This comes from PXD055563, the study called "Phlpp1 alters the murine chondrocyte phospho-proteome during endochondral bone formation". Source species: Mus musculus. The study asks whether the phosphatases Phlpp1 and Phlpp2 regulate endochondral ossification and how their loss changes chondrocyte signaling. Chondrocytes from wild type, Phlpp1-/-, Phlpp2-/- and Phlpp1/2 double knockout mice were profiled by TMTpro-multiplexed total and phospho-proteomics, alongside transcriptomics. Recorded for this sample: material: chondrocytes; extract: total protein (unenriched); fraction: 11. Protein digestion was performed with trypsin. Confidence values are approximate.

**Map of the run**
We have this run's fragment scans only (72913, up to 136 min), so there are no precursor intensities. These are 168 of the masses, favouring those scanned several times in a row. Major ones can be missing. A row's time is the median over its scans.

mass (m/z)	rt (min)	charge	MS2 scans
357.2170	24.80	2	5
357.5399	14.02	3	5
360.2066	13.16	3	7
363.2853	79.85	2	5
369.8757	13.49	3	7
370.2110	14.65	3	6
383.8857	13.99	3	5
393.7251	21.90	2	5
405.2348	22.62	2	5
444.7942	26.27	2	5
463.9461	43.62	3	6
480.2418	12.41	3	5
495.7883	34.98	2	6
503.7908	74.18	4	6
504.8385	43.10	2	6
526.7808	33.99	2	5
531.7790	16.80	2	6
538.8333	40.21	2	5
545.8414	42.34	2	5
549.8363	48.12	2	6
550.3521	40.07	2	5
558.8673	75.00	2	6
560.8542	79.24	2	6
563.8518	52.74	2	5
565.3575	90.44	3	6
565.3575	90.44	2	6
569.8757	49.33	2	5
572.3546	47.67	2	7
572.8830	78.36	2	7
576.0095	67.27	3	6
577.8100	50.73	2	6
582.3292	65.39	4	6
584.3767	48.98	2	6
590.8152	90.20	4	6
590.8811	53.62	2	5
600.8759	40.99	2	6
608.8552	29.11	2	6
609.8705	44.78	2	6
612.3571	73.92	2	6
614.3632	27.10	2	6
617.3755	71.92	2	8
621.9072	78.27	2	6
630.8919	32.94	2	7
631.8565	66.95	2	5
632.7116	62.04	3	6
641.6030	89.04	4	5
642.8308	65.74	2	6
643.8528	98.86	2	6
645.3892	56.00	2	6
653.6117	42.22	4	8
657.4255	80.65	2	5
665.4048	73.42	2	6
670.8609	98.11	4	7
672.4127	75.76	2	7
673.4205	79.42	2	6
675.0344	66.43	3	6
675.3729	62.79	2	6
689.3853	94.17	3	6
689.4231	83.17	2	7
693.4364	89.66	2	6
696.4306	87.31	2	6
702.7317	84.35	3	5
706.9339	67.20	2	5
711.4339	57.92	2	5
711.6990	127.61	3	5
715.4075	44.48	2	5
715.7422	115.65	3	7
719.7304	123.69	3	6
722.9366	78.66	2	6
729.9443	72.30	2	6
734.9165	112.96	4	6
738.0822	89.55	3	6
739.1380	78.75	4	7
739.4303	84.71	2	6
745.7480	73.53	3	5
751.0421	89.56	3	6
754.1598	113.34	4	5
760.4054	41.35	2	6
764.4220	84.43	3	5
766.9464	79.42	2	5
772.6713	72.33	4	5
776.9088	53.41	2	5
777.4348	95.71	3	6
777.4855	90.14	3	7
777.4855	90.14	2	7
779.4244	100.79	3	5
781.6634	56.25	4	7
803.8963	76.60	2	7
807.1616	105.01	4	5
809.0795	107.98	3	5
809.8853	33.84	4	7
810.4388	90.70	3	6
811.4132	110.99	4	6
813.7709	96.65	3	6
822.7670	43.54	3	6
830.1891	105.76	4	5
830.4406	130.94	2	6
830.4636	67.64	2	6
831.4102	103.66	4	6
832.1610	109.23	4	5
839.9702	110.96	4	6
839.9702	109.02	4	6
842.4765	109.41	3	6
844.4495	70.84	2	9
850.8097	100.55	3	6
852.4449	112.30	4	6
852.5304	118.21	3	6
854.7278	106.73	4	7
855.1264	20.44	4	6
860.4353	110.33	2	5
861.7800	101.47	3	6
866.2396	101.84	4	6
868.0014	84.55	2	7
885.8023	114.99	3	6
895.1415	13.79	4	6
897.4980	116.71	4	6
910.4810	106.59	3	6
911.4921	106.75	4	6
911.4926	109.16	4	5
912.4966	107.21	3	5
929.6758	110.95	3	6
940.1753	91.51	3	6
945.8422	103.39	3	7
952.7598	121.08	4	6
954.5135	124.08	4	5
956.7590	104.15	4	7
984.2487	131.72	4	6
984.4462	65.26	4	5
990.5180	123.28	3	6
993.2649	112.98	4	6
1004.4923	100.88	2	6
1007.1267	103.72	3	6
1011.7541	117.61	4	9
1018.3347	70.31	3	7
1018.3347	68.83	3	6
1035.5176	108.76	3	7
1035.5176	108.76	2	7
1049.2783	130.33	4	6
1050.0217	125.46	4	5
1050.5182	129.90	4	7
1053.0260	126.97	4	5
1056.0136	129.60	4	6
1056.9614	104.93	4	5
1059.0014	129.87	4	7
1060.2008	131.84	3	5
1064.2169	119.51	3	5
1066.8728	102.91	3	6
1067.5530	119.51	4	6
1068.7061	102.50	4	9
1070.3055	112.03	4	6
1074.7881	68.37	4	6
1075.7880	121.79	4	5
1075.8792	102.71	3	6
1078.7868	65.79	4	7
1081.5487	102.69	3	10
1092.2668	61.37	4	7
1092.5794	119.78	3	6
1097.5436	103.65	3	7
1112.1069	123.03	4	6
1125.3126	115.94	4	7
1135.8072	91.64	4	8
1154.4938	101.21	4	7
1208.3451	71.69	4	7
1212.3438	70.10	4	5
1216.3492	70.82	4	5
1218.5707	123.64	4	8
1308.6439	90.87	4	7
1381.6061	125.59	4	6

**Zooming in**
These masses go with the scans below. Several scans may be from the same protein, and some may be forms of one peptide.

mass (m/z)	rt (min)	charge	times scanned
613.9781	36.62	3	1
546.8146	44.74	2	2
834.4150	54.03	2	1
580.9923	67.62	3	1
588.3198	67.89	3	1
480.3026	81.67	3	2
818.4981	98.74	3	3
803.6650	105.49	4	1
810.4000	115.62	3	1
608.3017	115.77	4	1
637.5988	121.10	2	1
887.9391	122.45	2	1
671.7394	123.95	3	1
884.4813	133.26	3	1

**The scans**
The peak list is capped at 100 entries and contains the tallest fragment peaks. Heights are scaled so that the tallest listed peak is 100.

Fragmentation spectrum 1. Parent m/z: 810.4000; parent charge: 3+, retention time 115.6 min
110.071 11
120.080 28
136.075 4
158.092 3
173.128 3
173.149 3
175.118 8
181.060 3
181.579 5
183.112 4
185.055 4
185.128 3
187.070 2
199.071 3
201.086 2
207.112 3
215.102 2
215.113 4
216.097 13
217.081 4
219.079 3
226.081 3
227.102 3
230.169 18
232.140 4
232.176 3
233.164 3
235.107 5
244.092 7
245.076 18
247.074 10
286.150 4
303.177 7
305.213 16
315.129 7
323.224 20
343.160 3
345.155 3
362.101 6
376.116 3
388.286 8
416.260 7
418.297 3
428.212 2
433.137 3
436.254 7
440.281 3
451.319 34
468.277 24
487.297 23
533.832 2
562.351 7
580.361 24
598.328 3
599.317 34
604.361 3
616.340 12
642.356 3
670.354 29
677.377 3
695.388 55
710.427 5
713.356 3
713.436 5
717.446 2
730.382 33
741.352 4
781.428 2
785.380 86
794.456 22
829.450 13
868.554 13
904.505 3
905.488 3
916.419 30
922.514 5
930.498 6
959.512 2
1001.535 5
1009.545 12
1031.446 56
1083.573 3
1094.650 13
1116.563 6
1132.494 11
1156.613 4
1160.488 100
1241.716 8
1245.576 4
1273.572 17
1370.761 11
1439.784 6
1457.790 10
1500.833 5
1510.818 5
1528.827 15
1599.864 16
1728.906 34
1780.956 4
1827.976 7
Marked peaks: [(1160.49, "b7"), (785.38, "b4"), (1031.45, "b6"), (695.39, "y3"), (451.32, "y1"), (599.32, "b2"), (916.42, "b5"), (670.35, "b3"), (120.08, "imm(F)"), (468.28, "b1"), (580.36, "y2"), (794.46, "y4"), (245.08, "int(DE)"), (1273.57, "b8"), (305.21, "whole tag"), (216.10, "int(SQ)"), (1009.55, "y6"), (1132.49, "a7"), (247.07, "int(DM)"), (562.35, "y2-H2O"), (362.10, "int(DMD)"), (922.51, "y5"), (235.11, "int(FS)"), (1245.58, "a8"), (217.08, "int(DE-CO)"), (1156.61, "y7"), (136.08, "imm(Y)"), (376.12, "int(MDE)"), (677.38, "y3-H2O"), (343.16, "int(QVD)"), (207.11, "int(FS-CO)"), (440.28, "a1"), (219.08, "int(DM-CO)"), (905.49, "y5-NH3"), (433.14, "int(ADMD)"), (642.36, "a3"), (904.51, "y5-H2O"), (215.10, "int(VD)"), (187.07, "int(AD)")]
Rank 1: [TMTpro]-YMADMDELFSQVDEK[TMTpro]
Confidence: very high
Source protein: E3 ubiquitin-protein ligase CHIP (Stub1, Q9WUD1)

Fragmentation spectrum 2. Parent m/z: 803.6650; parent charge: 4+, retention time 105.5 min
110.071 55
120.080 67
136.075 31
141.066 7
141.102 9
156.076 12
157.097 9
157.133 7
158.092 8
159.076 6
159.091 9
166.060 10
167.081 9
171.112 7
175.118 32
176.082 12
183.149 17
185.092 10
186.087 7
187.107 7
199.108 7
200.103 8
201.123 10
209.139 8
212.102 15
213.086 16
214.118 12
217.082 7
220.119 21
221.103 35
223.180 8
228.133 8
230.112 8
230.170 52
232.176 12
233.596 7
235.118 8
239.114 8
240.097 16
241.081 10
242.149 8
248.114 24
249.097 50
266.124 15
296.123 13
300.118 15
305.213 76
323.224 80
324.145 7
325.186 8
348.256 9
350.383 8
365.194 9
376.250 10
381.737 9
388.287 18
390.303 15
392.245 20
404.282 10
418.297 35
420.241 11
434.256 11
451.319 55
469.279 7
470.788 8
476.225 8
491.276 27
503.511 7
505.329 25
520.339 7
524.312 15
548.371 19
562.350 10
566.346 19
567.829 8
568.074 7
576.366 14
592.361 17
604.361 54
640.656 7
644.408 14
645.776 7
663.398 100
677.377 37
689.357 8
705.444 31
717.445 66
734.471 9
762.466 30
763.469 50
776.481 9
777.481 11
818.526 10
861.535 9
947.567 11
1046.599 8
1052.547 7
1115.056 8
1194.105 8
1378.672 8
Marked peaks: nothing assigned
Rank 1: unassigned

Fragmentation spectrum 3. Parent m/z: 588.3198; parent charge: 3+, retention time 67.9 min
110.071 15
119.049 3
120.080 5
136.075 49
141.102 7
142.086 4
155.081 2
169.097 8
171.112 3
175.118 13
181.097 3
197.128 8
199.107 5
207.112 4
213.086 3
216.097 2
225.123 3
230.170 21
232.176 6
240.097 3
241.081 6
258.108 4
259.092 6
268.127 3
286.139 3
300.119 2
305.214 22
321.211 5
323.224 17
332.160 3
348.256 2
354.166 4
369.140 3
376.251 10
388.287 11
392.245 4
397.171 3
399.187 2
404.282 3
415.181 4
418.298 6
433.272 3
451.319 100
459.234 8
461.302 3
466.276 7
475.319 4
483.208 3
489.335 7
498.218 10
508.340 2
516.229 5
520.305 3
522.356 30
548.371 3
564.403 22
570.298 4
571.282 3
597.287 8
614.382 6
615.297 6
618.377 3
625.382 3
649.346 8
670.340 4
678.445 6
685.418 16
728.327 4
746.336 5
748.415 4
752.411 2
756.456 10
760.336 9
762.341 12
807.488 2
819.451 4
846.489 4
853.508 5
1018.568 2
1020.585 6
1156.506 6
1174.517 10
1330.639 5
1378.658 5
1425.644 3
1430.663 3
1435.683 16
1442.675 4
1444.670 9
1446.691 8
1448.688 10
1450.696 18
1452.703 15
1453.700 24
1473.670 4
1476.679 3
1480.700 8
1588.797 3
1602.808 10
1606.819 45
Marked peaks: [(451.32, "y1"), (305.21, "whole tag"), (376.25, "b1"), (459.23, "y5++"), (489.34, "b2"), (846.49, "b5"), (618.38, "b3"), (348.26, "a1")]
Rank 1: [TMTpro]-ALELDSNNEK[TMTpro], carrying a sodium ion in place of a proton (+21.982 Da) at an undetermined site
Confidence: high
Source protein: Peptidyl-prolyl cis-trans isomerase FKBP4 (Fkbp4, P30416)

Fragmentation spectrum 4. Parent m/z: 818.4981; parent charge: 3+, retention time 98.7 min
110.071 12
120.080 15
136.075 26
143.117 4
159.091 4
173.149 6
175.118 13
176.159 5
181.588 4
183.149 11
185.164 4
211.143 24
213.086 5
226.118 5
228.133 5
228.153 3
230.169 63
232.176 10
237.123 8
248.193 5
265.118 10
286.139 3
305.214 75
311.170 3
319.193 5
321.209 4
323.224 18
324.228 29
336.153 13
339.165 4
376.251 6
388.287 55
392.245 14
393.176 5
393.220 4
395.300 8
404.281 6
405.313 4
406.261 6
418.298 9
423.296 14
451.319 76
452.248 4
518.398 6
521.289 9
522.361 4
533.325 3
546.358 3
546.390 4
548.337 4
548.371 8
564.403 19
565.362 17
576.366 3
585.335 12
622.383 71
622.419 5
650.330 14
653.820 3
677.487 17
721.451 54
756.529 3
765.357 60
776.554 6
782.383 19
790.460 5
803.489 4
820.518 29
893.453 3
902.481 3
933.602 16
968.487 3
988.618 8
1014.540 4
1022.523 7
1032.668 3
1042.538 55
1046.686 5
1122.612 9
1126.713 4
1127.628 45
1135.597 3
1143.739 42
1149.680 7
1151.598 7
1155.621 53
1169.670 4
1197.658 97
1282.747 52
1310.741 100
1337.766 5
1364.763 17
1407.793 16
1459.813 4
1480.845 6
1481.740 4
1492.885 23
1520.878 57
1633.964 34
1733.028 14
Marked peaks: [(1310.74, "b6"), (1197.66, "b5"), (451.32, "y1"), (305.21, "whole tag"), (622.38, "y3"), (765.36, "b4"), (1520.88, "b8"), (721.45, "y4"), (1282.75, "a6"), (1143.74, "y8"), (1633.96, "b9"), (324.23, "int(IPL)"), (820.52, "y5"), (211.14, "int(IP)"), (1492.89, "a8"), (565.36, "y2"), (933.60, "y6"), (1407.79, "b7"), (392.25, "b1"), (650.33, "b3"), (1733.03, "b10"), (423.30, "int(PLLV)"), (183.15, "int(IP-CO)"), (521.29, "b2"), (518.40, "int(K[TMTpro]I-CO)"), (1046.69, "y7"), (790.46, "int(EDK[TMTpro]I)"), (1126.71, "y8-NH3"), (548.34, "y2-NH3"), (546.39, "int(K[TMTpro]I)"), (522.36, "int(PLLVV)"), (803.49, "y5-NH3"), (1169.67, "a5"), (756.53, "int(K[TMTpro]IPL)")]
Rank 1: [TMTpro]-SEEDK[TMTpro]IPLLVVGNK[TMTpro]
Confidence: very high
Source protein: Ras-related protein Ral-B (Ralb, Q9JIW9)

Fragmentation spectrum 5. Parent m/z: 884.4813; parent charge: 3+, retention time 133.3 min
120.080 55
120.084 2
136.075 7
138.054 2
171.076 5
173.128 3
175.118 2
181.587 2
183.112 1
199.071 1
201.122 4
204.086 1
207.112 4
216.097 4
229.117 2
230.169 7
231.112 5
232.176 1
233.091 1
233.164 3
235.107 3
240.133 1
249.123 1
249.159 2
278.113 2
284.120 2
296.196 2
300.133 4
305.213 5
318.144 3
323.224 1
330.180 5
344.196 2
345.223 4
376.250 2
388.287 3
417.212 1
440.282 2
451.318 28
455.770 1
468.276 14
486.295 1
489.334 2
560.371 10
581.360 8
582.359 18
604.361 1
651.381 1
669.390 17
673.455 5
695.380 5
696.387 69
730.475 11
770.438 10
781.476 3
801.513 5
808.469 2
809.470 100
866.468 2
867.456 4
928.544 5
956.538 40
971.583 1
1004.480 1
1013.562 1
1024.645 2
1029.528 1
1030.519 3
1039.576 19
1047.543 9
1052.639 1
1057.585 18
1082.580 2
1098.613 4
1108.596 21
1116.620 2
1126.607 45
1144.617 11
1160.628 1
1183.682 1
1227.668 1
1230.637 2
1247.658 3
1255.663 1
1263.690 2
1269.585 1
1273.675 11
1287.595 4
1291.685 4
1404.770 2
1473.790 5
Marked peaks: [(809.47, "b4"), (696.39, "b3"), (120.08, "imm(F)"), (1126.61, "b7-H2O"), (956.54, "b5"), (451.32, "y1"), (1039.58, "b6-H2O"), (1057.59, "b6"), (582.36, "y2"), (669.39, "y3"), (468.28, "b1"), (1273.68, "b8-H2O"), (1144.62, "b7"), (770.44, "y4"), (1047.54, "y6"), (581.36, "b2"), (136.08, "imm(Y)"), (305.21, "whole tag"), (231.11, "int(FT-H2O)"), (1473.79, "b10-H2O"), (928.54, "a5"), (867.46, "y5-NH3"), (201.12, "int(IS)"), (216.10, "int(NT)"), (1291.69, "b8"), (207.11, "int(SF-CO)"), (235.11, "int(SF)"), (781.48, "a4"), (1247.66, "y8"), (173.13, "int(IS-CO)"), (1030.52, "y6-NH3"), (278.11, "int(YN)"), (866.47, "y5-H2O"), (1263.69, "a8"), (1230.64, "y8-NH3"), (440.28, "a1"), (1404.77, "b9"), (229.12, "int(LD)"), (1116.62, "a7"), (1160.63, "y7"), (1029.53, "y6-H2O"), (183.11, "int(IS-H2O)"), (651.38, "y3-H2O"), (249.12, "int(FT)")]
Rank 1: [TMTpro]-YLDLFTSFISLYNTSMK[TMTpro]
Confidence: very high
Source protein: ER lumen protein-retaining receptor 2 (Kdelr2, Q9CQM2)
Probably mixed in: [TMTpro]-ALALGASTVMMGSLLAATTEAPGEYFFSDGVR/4 at m/z 885.20, with y1 175.12, b2 489.33, b3 560.37, b4 673.46, b5 730.48, b6 801.51

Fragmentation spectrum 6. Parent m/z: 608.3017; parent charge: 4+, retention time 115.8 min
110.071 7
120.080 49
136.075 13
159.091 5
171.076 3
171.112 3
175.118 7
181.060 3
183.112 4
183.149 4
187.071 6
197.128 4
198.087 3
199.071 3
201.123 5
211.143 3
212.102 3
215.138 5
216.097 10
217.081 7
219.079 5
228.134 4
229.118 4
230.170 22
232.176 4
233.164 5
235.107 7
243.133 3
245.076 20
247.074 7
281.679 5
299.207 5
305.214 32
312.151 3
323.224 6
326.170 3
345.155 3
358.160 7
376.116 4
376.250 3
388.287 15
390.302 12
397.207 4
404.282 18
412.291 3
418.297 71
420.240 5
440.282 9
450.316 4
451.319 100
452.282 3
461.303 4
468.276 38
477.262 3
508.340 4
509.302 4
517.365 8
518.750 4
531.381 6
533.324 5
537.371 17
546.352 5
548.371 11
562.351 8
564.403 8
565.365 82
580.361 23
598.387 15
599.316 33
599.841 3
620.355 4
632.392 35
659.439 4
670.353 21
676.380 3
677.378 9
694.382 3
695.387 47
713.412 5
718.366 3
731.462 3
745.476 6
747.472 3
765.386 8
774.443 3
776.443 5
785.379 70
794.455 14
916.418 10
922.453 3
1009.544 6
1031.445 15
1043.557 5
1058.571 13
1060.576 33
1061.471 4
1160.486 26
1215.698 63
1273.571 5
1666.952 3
Marked peaks: [(451.32, "y1"), (785.38, "b4"), (120.08, "imm(F)"), (695.39, "y3"), (468.28, "b1"), (599.32, "b2"), (305.21, "whole tag"), (1160.49, "b7"), (580.36, "y2"), (670.35, "b3"), (245.08, "int(DE)"), (1031.45, "b6"), (794.46, "y4"), (136.08, "imm(Y)"), (916.42, "b5"), (216.10, "int(SQ)"), (440.28, "a1"), (677.38, "y3-H2O"), (562.35, "y2-H2O"), (217.08, "int(DE-CO)"), (358.16, "int(DEL)"), (247.07, "int(DM)"), (235.11, "int(FS)"), (1009.54, "y6"), (187.07, "int(AD)"), (215.14, "int(EL-CO)"), (281.68, "y2-H2O++"), (1273.57, "b8"), (219.08, "int(DM-CO)"), (776.44, "y4-H2O"), (228.13, "int(QV)"), (376.12, "int(MDE)"), (243.13, "int(EL)"), (198.09, "int(SQ-H2O)")]
Rank 1: [TMTpro]-YMADMDELFSQVDEK[TMTpro] as its M+1 isotope
Confidence: very high
Source protein: E3 ubiquitin-protein ligase CHIP (Stub1, Q9WUD1)

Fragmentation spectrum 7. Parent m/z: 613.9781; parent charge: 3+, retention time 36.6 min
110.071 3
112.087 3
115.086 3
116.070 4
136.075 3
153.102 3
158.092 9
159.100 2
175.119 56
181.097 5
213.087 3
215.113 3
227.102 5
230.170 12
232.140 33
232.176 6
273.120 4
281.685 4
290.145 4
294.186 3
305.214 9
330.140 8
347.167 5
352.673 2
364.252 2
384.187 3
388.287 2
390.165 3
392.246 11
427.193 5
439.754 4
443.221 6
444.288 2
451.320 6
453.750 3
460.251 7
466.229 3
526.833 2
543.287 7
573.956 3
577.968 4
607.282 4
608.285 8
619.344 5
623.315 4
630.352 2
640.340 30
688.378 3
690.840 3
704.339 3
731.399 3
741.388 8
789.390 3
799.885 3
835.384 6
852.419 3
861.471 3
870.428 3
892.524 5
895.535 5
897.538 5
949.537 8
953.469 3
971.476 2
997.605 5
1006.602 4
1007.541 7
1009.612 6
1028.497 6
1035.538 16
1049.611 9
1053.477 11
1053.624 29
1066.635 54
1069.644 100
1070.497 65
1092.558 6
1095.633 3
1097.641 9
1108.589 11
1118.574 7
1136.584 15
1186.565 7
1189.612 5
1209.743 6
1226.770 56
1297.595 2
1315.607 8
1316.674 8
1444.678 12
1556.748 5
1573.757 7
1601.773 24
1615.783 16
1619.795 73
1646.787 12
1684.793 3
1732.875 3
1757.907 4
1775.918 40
Marked peaks: [(175.12, "y1"), (640.34, "y6-CH4SO"), (1035.54, "b7"), (1136.58, "b8"), (1108.59, "a8"), (305.21, "whole tag"), (158.09, "y1-NH3"), (741.39, "y7-CH4SO"), (1316.67, "b10-CH4SO"), (1315.61, "y13-CH4SO"), (330.14, "y3-NH3"), (1007.54, "a7"), (543.29, "y5-CH4SO"), (1186.57, "y12-CH4SO"), (1118.57, "b8-H2O"), (460.25, "y4"), (1028.50, "y10-CH4SO"), (443.22, "y4-NH3"), (347.17, "y3"), (273.12, "y2-NH3"), (607.28, "y5"), (290.15, "y2"), (112.09, "imm(R-NH3)"), (870.43, "y8-CH4SO"), (704.34, "y6"), (453.75, "b6++"), (690.84, "b10++"), (731.40, "b4-NH3"), (630.35, "b3-NH3"), (352.67, "y6++"), (971.48, "y9-CH4SO")]
Rank 1: [TMTpro]-REGTGTETPM[Oxidation]IGDR
Confidence: high
Source protein: Peptidyl-prolyl cis-trans isomerase FKBP4 (Fkbp4, P30416)

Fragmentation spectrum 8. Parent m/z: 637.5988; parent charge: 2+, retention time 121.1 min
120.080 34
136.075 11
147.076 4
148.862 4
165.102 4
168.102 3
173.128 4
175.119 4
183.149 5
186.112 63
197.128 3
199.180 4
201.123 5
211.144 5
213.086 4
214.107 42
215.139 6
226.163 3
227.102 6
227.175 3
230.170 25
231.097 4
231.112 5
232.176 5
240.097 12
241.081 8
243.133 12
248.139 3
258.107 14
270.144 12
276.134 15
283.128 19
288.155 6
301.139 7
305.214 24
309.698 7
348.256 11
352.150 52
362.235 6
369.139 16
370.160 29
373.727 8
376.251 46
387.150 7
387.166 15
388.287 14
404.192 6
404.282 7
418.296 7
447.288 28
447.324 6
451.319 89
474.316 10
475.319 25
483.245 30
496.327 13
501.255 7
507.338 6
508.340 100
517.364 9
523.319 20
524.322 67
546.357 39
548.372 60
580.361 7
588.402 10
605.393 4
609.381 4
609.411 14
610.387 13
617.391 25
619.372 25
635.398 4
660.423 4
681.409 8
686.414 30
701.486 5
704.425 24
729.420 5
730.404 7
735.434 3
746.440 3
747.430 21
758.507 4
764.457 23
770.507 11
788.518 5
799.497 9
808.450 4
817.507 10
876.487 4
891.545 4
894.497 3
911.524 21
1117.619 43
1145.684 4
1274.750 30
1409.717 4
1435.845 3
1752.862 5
Marked peaks: nothing assigned
Rank 1: no peptide assigned

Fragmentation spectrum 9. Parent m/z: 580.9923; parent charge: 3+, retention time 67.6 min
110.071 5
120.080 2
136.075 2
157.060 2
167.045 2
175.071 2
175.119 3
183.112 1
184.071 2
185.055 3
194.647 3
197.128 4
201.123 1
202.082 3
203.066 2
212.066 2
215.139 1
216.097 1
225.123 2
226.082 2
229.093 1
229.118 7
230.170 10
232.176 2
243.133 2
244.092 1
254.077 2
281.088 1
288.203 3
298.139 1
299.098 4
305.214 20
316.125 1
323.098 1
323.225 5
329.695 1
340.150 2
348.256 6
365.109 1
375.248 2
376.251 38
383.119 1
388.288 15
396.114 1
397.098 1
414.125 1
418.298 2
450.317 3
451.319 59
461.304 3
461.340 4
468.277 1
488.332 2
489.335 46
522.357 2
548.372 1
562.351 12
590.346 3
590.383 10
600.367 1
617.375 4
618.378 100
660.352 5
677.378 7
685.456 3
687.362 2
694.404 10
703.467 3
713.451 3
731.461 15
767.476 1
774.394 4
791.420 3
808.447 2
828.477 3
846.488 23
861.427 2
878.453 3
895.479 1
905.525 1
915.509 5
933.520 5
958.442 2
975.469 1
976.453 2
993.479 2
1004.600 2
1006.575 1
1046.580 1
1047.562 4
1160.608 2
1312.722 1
Compared with scan 3, the neutral mass is about 21.98 Da lighter. Recurring here: that scan's b1, b2, b3, b5 and y1.
Marked peaks: [(618.38, "b3"), (451.32, "y1"), (489.34, "b2"), (376.25, "b1"), (846.49, "b5"), (305.21, "whole tag"), (731.46, "b4"), (562.35, "y2-H2O"), (694.40, "y3"), (590.38, "a3"), (677.38, "y3-NH3"), (229.12, "int(LD)"), (348.26, "a1"), (915.51, "b6-H2O"), (933.52, "b6"), (461.34, "a2"), (1047.56, "b7"), (791.42, "y4-NH3"), (713.45, "b4-H2O"), (202.08, "int(SN)"), (878.45, "y5-NH3"), (703.47, "a4"), (185.06, "int(DS-H2O)"), (828.48, "b5-H2O"), (993.48, "y6-NH3"), (203.07, "int(DS)"), (184.07, "int(SN-H2O)"), (808.45, "y4"), (225.12, "int(LE-H2O)"), (175.07, "int(DS-CO)"), (226.08, "int(NE-H2O)"), (243.13, "int(LE)"), (216.10, "int(NE-CO)"), (201.12, "int(LD-CO)"), (229.09, "int(NN)"), (244.09, "int(NE)"), (215.14, "int(LE-CO)"), (600.37, "b3-H2O"), (316.13, "int(SNN)"), (895.48, "y5"), (905.53, "a6")]
Rank 1: [TMTpro]-ALELDSNNEK[TMTpro]
Confidence: very high
Source protein: Peptidyl-prolyl cis-trans isomerase FKBP4 (Fkbp4, P30416)

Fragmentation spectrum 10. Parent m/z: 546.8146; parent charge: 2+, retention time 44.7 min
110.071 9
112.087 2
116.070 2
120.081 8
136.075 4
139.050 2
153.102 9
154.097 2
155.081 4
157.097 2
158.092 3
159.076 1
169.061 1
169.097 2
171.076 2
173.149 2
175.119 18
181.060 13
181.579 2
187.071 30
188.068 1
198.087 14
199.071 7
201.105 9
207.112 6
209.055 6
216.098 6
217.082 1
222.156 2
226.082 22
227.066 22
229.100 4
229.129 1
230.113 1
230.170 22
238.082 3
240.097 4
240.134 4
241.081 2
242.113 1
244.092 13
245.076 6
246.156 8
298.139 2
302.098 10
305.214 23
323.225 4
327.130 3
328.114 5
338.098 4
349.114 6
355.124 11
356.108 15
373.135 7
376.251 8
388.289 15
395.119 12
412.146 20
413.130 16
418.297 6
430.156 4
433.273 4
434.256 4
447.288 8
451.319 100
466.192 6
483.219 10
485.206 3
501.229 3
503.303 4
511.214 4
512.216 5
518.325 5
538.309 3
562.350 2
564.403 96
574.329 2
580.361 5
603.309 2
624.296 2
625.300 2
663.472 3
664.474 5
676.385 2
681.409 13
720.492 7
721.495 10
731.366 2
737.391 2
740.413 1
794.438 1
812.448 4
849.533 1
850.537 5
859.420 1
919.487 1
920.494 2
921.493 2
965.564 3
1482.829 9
Marked peaks: [(451.32, "y1"), (564.40, "y2"), (187.07, "int(EG)"), (305.21, "whole tag"), (227.07, "b2-NH3"), (226.08, "b2-H2O"), (412.15, "b4-H2O"), (413.13, "b4-NH3"), (356.11, "b3-NH3"), (244.09, "b2"), (355.12, "b3-H2O"), (302.10, "int(DEG)"), (373.14, "b3"), (720.49, "y4"), (245.08, "int(DE)"), (216.10, "a2"), (511.21, "b5-H2O"), (430.16, "b4"), (663.47, "y3"), (157.10, "int(GV)"), (624.30, "b6-H2O"), (217.08, "int(DE-CO)"), (159.08, "int(EG-CO)"), (169.06, "int(EG-H2O)"), (849.53, "y5")]
Rank 1: QDEGVLK[TMTpro]
Confidence: very high
Source protein: Peptidyl-prolyl cis-trans isomerase FKBP4 (Fkbp4, P30416)

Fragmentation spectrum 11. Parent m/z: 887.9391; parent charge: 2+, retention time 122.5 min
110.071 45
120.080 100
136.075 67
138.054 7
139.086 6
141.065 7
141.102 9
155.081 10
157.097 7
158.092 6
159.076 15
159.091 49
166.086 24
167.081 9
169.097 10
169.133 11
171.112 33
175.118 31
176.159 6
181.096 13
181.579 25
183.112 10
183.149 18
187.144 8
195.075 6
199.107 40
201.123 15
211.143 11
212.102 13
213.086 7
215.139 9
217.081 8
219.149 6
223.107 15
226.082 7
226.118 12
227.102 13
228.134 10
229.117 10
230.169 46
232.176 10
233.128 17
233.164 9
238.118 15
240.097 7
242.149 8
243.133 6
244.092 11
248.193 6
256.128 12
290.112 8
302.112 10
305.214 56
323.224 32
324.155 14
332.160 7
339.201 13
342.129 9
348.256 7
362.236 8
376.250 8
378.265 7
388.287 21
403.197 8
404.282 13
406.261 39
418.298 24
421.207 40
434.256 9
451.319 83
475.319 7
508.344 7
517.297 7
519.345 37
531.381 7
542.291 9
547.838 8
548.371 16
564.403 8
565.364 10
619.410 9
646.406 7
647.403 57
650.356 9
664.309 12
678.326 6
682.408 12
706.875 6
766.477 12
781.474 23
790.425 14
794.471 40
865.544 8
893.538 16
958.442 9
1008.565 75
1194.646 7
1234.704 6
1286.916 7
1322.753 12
Marked peaks: [(120.08, "imm(F)"), (1008.57, "b6"), (647.40, "b3"), (305.21, "whole tag"), (159.09, "imm(W)"), (794.47, "b4"), (421.21, "y4"), (406.26, "b1"), (519.35, "b2"), (166.09, "y1"), (893.54, "b5"), (238.12, "int(PTG-H2O)"), (223.11, "y2"), (324.16, "y3"), (766.48, "a4"), (256.13, "int(PTG)"), (619.41, "a3"), (403.20, "y4-H2O"), (865.54, "a5"), (378.27, "a1"), (1194.65, "b7")]
Rank 1: [TMTpro]-TIQFVDWC[Carbamidomethyl]PTGF
Confidence: very high
Source protein: Tubulin alpha-1A chain (Tuba1a, P68369) (or a close relative)

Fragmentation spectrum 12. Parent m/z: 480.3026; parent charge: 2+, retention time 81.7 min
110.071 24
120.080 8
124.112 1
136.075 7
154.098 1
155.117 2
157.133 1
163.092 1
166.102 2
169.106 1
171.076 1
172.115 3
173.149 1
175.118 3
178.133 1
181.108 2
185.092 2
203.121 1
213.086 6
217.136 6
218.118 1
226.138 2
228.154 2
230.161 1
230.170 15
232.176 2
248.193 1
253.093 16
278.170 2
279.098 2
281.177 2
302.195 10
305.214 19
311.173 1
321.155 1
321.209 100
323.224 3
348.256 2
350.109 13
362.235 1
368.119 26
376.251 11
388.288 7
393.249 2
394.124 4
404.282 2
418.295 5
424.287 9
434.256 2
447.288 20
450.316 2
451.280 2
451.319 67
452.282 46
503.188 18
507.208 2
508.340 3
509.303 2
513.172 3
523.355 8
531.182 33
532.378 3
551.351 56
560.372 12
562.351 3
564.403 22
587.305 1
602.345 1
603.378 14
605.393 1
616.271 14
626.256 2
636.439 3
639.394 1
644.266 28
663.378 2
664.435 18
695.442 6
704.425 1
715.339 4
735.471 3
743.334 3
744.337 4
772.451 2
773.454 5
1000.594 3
Marked peaks: nothing assigned
Rank 1: unidentified

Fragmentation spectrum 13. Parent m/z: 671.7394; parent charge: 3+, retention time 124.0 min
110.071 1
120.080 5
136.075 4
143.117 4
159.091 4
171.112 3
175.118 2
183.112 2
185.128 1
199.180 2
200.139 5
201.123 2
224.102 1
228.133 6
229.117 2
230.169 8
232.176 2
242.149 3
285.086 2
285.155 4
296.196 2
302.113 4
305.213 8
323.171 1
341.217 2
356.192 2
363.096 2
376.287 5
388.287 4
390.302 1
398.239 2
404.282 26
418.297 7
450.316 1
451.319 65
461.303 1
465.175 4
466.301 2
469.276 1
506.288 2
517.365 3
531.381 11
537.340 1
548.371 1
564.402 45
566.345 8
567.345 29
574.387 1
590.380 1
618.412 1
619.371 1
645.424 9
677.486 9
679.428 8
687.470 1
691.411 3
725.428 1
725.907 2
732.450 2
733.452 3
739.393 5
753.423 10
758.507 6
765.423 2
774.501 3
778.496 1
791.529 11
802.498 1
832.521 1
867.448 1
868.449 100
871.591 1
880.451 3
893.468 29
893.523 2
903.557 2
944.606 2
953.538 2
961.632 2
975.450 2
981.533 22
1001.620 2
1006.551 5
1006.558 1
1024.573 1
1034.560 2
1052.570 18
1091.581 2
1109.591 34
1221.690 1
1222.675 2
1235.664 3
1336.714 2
Marked peaks: [(868.45, "b4"), (451.32, "y1"), (564.40, "y2"), (1109.59, "b7"), (567.35, "b2"), (404.28, "b1"), (981.53, "b5"), (1052.57, "b6"), (791.53, "y4"), (753.42, "b3"), (677.49, "y3"), (305.21, "whole tag"), (228.13, "int(LN)"), (376.29, "a1"), (200.14, "int(LN-CO)"), (143.12, "int(GL-CO)"), (302.11, "int(WD)"), (465.18, "int(YWD)"), (285.16, "int(GLN)"), (136.08, "imm(Y)"), (159.09, "imm(W)"), (774.50, "y4-NH3"), (242.15, "int(LAG)"), (171.11, "int(GL)"), (201.12, "int(DL-CO)"), (398.24, "int(GLNL)"), (1091.58, "b7-H2O"), (341.22, "int(LNL)"), (1034.56, "b6-H2O"), (229.12, "int(DL)"), (953.54, "a5"), (961.63, "y6"), (356.19, "int(AGLN)"), (1222.68, "b8"), (1336.71, "b9"), (944.61, "y6-NH3"), (725.43, "a3"), (185.13, "int(LA)"), (1024.57, "a6")]
Rank 1: [TMTpro]-VYWDLAGLNLIK[TMTpro]
Confidence: very high
Source protein: T-cell immunomodulatory protein (Itfg1, Q99KW9)

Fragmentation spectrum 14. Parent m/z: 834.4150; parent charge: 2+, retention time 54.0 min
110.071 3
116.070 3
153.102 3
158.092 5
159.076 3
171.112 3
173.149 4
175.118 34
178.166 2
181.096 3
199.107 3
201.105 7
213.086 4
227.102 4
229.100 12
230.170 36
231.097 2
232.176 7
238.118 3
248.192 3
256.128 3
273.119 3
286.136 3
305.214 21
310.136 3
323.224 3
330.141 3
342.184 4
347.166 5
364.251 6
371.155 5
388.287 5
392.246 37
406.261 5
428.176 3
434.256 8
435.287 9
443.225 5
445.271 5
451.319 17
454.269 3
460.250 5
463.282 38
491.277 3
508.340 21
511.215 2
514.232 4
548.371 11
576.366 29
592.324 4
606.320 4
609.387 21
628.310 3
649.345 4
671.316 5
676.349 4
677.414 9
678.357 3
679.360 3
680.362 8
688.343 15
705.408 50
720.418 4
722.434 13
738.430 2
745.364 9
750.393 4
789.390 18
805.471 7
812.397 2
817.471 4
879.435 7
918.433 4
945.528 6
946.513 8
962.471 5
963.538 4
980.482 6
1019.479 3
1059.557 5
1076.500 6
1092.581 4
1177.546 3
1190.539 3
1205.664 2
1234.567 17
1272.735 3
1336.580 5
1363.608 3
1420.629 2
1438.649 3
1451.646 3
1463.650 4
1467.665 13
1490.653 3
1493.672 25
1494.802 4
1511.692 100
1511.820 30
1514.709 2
Compared with scan 7, this peptide measures about 172.10 Da lighter. Recurring here: scan 7's y1, y3 and y4.
Marked peaks: [(463.28, "a2"), (175.12, "y1"), (305.21, "whole tag"), (789.39, "y7"), (1234.57, "y12"), (688.34, "y6"), (434.26, "b1"), (879.44, "b6"), (980.48, "b7"), (1076.50, "y10"), (671.32, "y6-NH3"), (460.25, "y4"), (158.09, "y1-NH3"), (962.47, "b7-H2O"), (406.26, "a1"), (443.23, "y4-NH3"), (347.17, "y3"), (514.23, "int(PMIGD)"), (918.43, "y8"), (592.32, "b3"), (750.39, "b5"), (649.35, "b4"), (342.18, "int(PMI)"), (1177.55, "y11"), (330.14, "y3-NH3"), (1019.48, "y9"), (286.14, "int(IGD)"), (273.12, "y2-NH3"), (491.28, "b2")]
Rank 1: [TMTpro]-EGTGTETPMIGDR
Confidence: very high
Source protein: Peptidyl-prolyl cis-trans isomerase FKBP4 (Fkbp4, P30416)

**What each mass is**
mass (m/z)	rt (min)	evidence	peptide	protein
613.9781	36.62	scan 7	[TMTpro]-REGTGTETPM[Oxidation]IGDR	Fkbp4
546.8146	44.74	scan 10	QDEGVLK[TMTpro]	Fkbp4
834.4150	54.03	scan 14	[TMTpro]-EGTGTETPMIGDR	Fkbp4
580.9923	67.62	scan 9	[TMTpro]-ALELDSNNEK[TMTpro]	Fkbp4
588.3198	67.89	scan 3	[TMTpro]-ALELDSNNEK[TMTpro] + a sodium ion in place of a proton (+21.982 Da) (site open)	Fkbp4
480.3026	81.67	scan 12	not assigned	-
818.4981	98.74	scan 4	[TMTpro]-SEEDK[TMTpro]IPLLVVGNK[TMTpro]	Ralb
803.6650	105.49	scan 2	not assigned	-
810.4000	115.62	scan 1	[TMTpro]-YMADMDELFSQVDEK[TMTpro]	Stub1
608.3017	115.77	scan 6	[TMTpro]-YMADMDELFSQVDEK[TMTpro] as its M+1 isotope	Stub1
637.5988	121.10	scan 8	not assigned	-
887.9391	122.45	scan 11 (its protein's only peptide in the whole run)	[TMTpro]-TIQFVDWC[Carbamidomethyl]PTGF	Tuba1a (or a close relative) (rests on one peptide)
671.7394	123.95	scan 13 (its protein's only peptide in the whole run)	[TMTpro]-VYWDLAGLNLIK[TMTpro]	Itfg1 (rests on one peptide)
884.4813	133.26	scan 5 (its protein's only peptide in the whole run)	[TMTpro]-YLDLFTSFISLYNTSMK[TMTpro]	Kdelr2 (rests on one peptide)

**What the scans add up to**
- Scans 3, 7, 9, 10 and 14: 4 peptides of Peptidyl-prolyl cis-trans isomerase FKBP4 (Fkbp4, P30416). These scans cover residues 29-35, 39-52 and 345-354 of its 458 residues.